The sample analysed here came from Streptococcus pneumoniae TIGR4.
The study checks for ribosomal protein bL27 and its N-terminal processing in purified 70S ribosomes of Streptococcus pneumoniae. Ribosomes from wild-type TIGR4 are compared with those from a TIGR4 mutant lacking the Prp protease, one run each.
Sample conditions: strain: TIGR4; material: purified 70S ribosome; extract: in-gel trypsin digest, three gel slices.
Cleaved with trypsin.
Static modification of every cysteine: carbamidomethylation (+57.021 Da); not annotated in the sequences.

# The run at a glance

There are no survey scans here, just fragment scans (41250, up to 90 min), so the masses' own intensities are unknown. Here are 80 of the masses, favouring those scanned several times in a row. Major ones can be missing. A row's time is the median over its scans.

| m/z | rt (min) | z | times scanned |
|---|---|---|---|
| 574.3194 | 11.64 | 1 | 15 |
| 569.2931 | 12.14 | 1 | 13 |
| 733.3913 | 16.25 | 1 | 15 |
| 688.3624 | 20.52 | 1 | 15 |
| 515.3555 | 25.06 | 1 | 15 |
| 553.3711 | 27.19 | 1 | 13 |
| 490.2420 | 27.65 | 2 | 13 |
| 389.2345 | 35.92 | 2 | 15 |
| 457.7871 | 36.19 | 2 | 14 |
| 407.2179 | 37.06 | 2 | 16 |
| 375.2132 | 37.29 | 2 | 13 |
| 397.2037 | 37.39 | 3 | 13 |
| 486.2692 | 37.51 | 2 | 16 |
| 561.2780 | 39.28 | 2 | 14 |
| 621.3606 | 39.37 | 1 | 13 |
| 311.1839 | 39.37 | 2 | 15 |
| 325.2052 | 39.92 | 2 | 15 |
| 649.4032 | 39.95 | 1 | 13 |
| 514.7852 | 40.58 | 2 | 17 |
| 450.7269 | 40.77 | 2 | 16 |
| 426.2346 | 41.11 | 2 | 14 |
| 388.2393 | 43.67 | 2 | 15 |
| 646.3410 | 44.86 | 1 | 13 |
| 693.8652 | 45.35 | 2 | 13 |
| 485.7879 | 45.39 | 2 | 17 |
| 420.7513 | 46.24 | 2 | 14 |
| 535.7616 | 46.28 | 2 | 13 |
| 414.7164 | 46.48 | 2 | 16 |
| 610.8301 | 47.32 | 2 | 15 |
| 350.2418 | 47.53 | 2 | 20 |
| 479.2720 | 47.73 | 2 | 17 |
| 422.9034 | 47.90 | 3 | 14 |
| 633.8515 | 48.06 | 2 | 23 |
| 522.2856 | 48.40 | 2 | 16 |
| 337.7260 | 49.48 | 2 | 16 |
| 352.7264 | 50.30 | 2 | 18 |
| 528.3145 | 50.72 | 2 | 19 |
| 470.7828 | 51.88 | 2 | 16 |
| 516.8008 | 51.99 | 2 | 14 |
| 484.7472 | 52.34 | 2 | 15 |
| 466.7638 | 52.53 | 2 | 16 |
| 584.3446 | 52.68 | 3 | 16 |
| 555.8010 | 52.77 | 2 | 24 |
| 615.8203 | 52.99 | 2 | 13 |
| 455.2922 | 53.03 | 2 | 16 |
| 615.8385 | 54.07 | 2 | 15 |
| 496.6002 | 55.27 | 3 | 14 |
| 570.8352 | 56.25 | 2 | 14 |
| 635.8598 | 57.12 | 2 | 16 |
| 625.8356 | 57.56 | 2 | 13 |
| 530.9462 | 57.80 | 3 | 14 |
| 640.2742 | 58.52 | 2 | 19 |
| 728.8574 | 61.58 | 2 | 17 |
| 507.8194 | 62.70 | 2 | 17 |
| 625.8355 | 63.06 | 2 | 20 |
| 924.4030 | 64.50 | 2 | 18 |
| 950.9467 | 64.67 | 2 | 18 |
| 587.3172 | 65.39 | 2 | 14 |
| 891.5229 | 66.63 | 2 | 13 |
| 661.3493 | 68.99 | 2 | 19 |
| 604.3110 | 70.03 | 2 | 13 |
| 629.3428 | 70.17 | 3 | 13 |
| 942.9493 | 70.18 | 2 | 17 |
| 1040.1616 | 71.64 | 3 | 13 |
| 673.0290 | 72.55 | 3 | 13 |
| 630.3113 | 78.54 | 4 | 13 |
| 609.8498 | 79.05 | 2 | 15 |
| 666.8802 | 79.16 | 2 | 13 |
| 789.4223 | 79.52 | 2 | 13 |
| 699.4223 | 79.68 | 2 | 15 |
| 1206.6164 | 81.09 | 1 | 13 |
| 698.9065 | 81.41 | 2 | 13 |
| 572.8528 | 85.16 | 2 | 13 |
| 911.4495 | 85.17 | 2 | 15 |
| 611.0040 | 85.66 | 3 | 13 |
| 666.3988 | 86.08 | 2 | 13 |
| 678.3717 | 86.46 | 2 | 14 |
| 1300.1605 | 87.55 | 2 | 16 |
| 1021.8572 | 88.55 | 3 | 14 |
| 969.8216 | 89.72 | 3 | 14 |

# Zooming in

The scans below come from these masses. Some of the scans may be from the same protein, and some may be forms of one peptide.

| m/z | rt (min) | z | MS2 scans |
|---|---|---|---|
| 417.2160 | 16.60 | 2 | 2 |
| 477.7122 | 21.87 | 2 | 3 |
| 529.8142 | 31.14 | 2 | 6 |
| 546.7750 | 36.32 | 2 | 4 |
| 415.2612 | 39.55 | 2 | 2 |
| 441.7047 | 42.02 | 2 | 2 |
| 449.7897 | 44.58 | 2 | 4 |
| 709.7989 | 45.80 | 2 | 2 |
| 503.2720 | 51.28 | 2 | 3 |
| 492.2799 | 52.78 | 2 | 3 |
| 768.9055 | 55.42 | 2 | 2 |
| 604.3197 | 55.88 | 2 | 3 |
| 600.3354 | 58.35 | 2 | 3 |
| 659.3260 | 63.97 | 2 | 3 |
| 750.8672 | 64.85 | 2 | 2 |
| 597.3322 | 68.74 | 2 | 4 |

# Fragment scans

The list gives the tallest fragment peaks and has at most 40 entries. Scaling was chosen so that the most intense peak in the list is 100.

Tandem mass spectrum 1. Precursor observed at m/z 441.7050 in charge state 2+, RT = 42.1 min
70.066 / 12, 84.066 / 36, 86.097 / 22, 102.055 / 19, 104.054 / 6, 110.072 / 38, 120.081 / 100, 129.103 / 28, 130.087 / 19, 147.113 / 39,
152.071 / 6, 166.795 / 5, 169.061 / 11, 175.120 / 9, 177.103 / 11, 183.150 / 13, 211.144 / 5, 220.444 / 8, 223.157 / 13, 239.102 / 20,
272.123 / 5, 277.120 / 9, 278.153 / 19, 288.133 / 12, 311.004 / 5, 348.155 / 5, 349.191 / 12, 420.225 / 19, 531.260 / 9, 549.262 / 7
Putative IDs:
#1 EGFEAAMK, near certain
From: Alanine--tRNA ligase (alaS, Q97Q48)
Marked peaks: a_1 at 102.055; Imm-M at 104.054; Imm-F at 120.081; y_1-18 at 129.103; y_1-17 at 130.087; y_1 at 147.113; b_2-18 at 169.061; int EAA at 272.123; int FE at 277.120; y_2 at 278.153; int FEA at 348.155; y_3 at 349.191; y_4 at 420.225; y_5-18 at 531.260; y_5 at 549.262

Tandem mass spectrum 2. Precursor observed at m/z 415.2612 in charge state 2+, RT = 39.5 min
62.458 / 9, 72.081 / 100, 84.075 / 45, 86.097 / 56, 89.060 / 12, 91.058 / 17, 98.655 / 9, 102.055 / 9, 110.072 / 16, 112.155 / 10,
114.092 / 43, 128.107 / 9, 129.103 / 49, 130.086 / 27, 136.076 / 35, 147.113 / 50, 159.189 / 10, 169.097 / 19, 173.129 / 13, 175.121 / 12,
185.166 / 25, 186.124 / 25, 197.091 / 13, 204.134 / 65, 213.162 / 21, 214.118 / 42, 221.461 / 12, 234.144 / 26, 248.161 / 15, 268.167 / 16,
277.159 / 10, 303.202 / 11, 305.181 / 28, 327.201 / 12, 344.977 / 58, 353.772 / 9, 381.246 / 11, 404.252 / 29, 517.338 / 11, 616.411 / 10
Putative IDs:
#1 VNVLVASK, near certain
From: Alanine--tRNA ligase (alaS, Q97Q48)
Marked peaks: Imm-V at 72.081; Imm-L/I at 86.097; y_1-18 at 129.103; y_1-17 at 130.086; y_1 at 147.113; int VL-28 at 185.166; a_2 at 186.124; b_2-17 at 197.091; int VL at 213.162; b_2 at 214.118; y_2 at 234.144; y_3 at 305.181; int NVL at 327.201; y_4 at 404.252; y_5 at 517.338; y_6 at 616.411

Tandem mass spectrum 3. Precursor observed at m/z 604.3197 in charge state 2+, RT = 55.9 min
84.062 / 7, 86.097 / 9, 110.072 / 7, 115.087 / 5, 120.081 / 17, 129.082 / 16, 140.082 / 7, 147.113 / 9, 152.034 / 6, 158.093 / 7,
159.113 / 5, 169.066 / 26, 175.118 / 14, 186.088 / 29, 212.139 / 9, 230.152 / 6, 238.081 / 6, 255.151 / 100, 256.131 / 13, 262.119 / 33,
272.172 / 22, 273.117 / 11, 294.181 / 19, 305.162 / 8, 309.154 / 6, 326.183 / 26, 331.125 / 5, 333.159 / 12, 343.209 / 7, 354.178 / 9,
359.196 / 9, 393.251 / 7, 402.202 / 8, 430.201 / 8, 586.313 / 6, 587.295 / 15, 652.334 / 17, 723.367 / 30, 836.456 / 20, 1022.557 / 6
Putative IDs:
#1 GQSVIAGSDVFK, near certain
From: Alanine--tRNA ligase (alaS, Q97Q48)
Marked peaks: Imm-L/I at 86.097; Imm-F at 120.081; y_1 at 147.113; a_2 at 158.093; b_2 at 186.088; b_3 at 273.117; y_2 at 294.181; int AGSD at 331.125; b_4-18 at 354.178; y_3 at 393.251; y_6 at 652.334; y_7 at 723.367; y_8 at 836.456; y_10 at 1022.557

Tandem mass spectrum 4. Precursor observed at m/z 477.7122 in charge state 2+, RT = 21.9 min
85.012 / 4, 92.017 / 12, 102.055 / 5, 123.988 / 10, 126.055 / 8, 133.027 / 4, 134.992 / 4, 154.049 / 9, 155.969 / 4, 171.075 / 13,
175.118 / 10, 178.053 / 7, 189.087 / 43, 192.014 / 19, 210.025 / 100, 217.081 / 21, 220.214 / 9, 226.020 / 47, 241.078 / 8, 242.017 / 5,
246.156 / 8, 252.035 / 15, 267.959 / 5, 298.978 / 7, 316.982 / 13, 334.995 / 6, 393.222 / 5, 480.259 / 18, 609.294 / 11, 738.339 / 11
Putative IDs:
#1 SEEESFAR, near certain
From: Alanine--tRNA ligase (alaS, Q97Q48)
Marked peaks: Imm-E at 102.055; y_1 at 175.118; a_2 at 189.087; b_2 at 217.081; y_2 at 246.156; y_3 at 393.222; y_4 at 480.259; y_5 at 609.294; y_6 at 738.339

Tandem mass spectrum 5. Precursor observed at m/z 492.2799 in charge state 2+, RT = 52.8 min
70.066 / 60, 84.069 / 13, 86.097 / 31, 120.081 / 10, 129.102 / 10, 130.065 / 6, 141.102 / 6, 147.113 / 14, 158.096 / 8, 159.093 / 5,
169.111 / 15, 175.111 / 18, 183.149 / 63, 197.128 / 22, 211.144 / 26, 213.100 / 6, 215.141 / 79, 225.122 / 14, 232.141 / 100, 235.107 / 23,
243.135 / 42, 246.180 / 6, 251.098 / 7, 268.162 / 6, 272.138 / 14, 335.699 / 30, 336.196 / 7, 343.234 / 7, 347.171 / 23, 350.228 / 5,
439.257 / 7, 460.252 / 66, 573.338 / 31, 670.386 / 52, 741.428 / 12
Putative IDs:
#1 ELAPIIDGR, near certain
From: Alanine--tRNA ligase (alaS, Q97Q48)
Marked peaks: Imm-P at 70.066; Imm-L/I at 86.097; int PI-28 at 183.149; int PI at 211.144; a_2 at 215.141; b_2-18 at 225.122; y_2 at 232.141; b_2 at 243.135; y_6(2+) at 335.699; y_3 at 347.171; int PIID at 439.257; y_4 at 460.252; y_5 at 573.338; y_6 at 670.386; y_7 at 741.428

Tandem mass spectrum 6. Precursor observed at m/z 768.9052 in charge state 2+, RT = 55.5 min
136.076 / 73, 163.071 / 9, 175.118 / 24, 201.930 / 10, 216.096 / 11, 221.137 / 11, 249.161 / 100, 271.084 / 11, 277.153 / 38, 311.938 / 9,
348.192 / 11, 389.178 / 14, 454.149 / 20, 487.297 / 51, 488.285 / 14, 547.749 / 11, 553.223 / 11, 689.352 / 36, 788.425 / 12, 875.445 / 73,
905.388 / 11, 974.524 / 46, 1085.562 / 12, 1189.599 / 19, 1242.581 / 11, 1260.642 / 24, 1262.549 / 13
Putative IDs:
#1 YIASQVSVSDAGALR, near certain
From: Alanine--tRNA ligase (alaS, Q97Q48)
Marked peaks: Imm-Y at 136.076; y_1 at 175.118; int SQ at 216.096; a_2 at 249.161; b_2 at 277.153; b_3 at 348.192; y_5 at 487.297; y_7 at 689.352; y_8 at 788.425; y_9 at 875.445; y_10 at 974.524; y_11-17 at 1085.562; y_12 at 1189.599; y_13 at 1260.642

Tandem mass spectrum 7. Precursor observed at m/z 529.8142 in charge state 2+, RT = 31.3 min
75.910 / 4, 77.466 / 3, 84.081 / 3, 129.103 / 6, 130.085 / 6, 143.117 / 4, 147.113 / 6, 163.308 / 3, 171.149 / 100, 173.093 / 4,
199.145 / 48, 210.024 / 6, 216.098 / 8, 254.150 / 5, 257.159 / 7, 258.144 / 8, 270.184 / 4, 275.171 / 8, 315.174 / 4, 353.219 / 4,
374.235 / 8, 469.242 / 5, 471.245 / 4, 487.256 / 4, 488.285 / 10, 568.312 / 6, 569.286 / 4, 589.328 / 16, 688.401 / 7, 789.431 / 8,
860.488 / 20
Putative IDs:
#1 VVATVTNVQK, near certain
From: Alanine--tRNA ligase (alaS, Q97Q48)
Marked peaks: Imm-K-17 at 84.081; y_1-18 at 129.103; y_1-17 at 130.085; y_1 at 147.113; a_2 at 171.149; int AT at 173.093; b_2 at 199.145; int TN at 216.098; y_2-18 at 257.159; y_2-17 at 258.144; b_3 at 270.184; y_2 at 275.171; b_4-18 at 353.219; y_3 at 374.235; y_4 at 488.285; y_5 at 589.328; y_6 at 688.401; y_7 at 789.431; y_8 at 860.488

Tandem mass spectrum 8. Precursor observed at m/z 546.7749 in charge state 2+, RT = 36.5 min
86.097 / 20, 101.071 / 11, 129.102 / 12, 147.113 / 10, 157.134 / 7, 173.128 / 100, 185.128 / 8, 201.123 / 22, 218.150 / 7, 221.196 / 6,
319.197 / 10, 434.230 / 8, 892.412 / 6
Putative IDs:
#1 TVETDIDTAK, near certain
From: Alanine--tRNA ligase (alaS, Q97Q48)
Marked peaks: Imm-L/I at 86.097; y_1-18 at 129.102; y_1 at 147.113; a_2 at 173.128; b_2 at 201.123; y_2 at 218.150; y_3 at 319.197

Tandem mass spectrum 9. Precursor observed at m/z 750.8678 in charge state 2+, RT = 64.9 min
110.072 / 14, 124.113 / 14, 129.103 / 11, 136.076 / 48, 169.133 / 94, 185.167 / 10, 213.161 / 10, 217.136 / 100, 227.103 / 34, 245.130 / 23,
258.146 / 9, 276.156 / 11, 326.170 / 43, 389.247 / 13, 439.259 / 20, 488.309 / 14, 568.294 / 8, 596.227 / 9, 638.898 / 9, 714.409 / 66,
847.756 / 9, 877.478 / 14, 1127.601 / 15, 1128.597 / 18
Putative IDs:
#1 IMESYYPEVLEK, near certain
From: Alanine--tRNA ligase (alaS, Q97Q48)
Marked peaks: y_1-18 at 129.103; Imm-Y at 136.076; int VL-28 at 185.167; int VL at 213.161; a_2 at 217.136; int PE at 227.103; b_2 at 245.130; y_2-18 at 258.146; y_2 at 276.156; int PEV at 326.170; y_3 at 389.247; int PEVL at 439.259; y_4 at 488.309; y_6 at 714.409; y_7 at 877.478

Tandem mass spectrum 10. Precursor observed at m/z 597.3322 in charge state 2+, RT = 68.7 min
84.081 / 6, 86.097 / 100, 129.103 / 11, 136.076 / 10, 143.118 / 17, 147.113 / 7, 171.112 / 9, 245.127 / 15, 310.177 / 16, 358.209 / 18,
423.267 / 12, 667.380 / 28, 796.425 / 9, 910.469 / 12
Putative IDs:
#1 LGINEPFLYK, near certain
From: Alanine--tRNA ligase (alaS, Q97Q48)
Marked peaks: Imm-K-17 at 84.081; Imm-L/I at 86.097; y_1-18 at 129.103; Imm-Y at 136.076; a_2 at 143.118; y_1 at 147.113; b_2 at 171.112; int PF at 245.127; y_2 at 310.177; y_3 at 423.267; y_5 at 667.380; y_6 at 796.425; y_7 at 910.469

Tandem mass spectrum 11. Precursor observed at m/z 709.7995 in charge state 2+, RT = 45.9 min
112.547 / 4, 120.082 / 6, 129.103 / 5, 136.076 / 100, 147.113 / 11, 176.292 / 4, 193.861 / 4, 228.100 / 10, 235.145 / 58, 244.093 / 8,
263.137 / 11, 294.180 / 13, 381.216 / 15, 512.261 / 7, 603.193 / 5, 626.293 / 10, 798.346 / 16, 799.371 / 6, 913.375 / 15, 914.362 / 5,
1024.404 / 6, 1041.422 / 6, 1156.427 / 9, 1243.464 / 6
Putative IDs:
#1 VYDQDGDNMSFK, near certain
From: Alanine--tRNA ligase (alaS, Q97Q48)
Marked peaks: Imm-F at 120.082; y_1-18 at 129.103; Imm-Y at 136.076; y_1 at 147.113; a_2 at 235.145; int DQ at 244.093; b_2 at 263.137; y_2 at 294.180; y_3 at 381.216; y_4 at 512.261; y_5 at 626.293; y_7 at 798.346; y_8 at 913.375; y_9-17 at 1024.404; y_9 at 1041.422

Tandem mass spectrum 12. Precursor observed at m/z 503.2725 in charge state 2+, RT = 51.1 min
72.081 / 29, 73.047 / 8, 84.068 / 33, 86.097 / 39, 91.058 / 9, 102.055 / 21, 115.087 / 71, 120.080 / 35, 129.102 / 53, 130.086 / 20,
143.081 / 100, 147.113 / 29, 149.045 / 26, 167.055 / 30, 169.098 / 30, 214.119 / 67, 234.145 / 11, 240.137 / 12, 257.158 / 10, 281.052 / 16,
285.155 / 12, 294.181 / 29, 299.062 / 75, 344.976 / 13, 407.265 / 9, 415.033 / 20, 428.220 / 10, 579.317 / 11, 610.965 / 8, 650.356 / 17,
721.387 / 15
Putative IDs:
#1 AAAAAAGDIFK, near certain
From: Alanine--tRNA ligase (alaS, Q97Q48)
Marked peaks: Imm-L/I at 86.097; a_2 at 115.087; Imm-F at 120.080; y_1-18 at 129.102; y_1-17 at 130.086; b_2 at 143.081; y_1 at 147.113; b_3 at 214.119; a_4 at 257.158; b_4 at 285.155; y_2 at 294.181; y_3 at 407.265; y_5 at 579.317; y_6 at 650.356; y_7 at 721.387

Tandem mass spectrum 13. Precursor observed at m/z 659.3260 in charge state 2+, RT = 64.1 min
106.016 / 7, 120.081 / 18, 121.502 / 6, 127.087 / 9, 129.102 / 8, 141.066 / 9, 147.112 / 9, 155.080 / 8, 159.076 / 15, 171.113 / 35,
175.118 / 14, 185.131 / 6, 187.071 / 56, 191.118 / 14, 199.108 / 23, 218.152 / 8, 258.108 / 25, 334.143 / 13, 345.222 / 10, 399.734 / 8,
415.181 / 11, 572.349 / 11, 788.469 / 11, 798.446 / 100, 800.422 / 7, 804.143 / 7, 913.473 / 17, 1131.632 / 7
Putative IDs:
#1 GEAFDPENIGLR, near certain
From: Alanine--tRNA ligase (alaS, Q97Q48)
Marked peaks: Imm-F at 120.081; a_2 at 159.076; int IG at 171.113; y_1 at 175.118; b_2 at 187.071; b_3 at 258.108; y_3 at 345.222; y_5 at 572.349; y_7 at 798.446; y_8 at 913.473

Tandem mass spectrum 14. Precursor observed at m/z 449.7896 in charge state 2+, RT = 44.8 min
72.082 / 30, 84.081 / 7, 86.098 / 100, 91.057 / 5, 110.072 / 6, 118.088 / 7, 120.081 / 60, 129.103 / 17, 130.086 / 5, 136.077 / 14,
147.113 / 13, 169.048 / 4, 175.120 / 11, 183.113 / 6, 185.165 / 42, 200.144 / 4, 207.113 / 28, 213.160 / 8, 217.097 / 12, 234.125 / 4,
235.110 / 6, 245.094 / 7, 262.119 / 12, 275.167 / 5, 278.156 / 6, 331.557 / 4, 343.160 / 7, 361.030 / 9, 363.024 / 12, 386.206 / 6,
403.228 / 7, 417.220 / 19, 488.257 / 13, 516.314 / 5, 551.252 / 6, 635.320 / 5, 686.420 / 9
Putative IDs:
#1 LVAVIQGAK, near certain
From: Alanine--tRNA ligase (alaS, Q97Q48)
Marked peaks: Imm-V at 72.082; Imm-K-17 at 84.081; Imm-L/I at 86.098; y_1-18 at 129.103; y_1-17 at 130.086; y_1 at 147.113; a_2 at 185.165; b_2 at 213.160; y_4-17 at 386.206; y_4 at 403.228; y_5 at 516.314; y_7 at 686.420

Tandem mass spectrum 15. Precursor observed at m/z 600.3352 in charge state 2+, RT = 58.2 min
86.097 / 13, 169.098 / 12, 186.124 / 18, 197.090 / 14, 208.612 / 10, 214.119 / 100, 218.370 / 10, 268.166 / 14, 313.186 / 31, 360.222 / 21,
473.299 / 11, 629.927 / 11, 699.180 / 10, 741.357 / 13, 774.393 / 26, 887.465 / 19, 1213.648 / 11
Putative IDs:
#1 VNVLADDINVK, near certain
From: Uncharacterized protein (SP_1411, A0A0H2UQK6)
Marked peaks: Imm-L/I at 86.097; a_2 at 186.124; b_2-17 at 197.090; b_2 at 214.119; b_3 at 313.186; y_3 at 360.222; y_4 at 473.299; y_7 at 774.393; y_8 at 887.465

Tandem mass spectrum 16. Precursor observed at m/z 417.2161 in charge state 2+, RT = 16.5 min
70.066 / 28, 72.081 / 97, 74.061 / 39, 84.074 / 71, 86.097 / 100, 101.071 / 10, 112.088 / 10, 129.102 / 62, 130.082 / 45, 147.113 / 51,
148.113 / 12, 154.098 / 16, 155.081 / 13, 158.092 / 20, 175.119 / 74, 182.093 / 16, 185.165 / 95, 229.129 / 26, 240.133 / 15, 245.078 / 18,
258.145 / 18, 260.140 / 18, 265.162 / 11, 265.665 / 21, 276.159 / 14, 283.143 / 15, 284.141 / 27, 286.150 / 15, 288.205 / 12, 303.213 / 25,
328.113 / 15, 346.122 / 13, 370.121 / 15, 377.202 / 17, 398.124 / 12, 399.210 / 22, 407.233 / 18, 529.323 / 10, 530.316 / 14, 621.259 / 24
Putative IDs:
#1 VIDETEK, long shot
From: Uncharacterized protein (SP_1411, A0A0H2UQK6), if the peptide is right
Marked peaks: Imm-V at 72.081; Imm-T at 74.061; Imm-L/I at 86.097; y_1-18 at 129.102; y_1 at 147.113; a_2 at 185.165; y_2-18 at 258.145; y_2 at 276.159; int DET-18 at 328.113; int DET at 346.122; y_3 at 377.202

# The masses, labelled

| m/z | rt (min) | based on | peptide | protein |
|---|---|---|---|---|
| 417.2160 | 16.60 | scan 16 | VIDETEK (only a guess) | Uncharacterized protein (A0A0H2UQK6), if the peptide is right |
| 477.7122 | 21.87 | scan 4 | SEEESFAR | alaS |
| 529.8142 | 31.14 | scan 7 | VVATVTNVQK | alaS |
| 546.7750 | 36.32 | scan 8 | TVETDIDTAK | alaS |
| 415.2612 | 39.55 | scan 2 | VNVLVASK | alaS |
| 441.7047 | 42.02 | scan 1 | EGFEAAMK | alaS |
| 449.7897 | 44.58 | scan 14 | LVAVIQGAK | alaS |
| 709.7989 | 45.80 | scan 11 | VYDQDGDNMSFK | alaS |
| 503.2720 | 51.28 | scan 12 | AAAAAAGDIFK | alaS |
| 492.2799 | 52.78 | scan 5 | ELAPIIDGR | alaS |
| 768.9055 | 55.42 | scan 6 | YIASQVSVSDAGALR | alaS |
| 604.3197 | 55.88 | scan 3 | GQSVIAGSDVFK | alaS |
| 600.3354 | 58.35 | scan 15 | VNVLADDINVK | Uncharacterized protein (A0A0H2UQK6) |
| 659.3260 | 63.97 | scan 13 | GEAFDPENIGLR | alaS |
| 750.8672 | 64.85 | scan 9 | IMESYYPEVLEK | alaS |
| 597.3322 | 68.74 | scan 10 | LGINEPFLYK | alaS |

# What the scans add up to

- Scans 1, 2, 3, 4, 5, 6, 7, 8, 9, 10, 11, 12, 13 and 14: 14 peptides of Alanine--tRNA ligase (alaS, Q97Q48). These scans cover residues 176-187, 237-245, 267-278, 320-329, 337-348, 358-365, 385-396, 422-429, 520-529, 631-640, 757-767, 777-791, 816-823 and 835-843 of its 872 residues.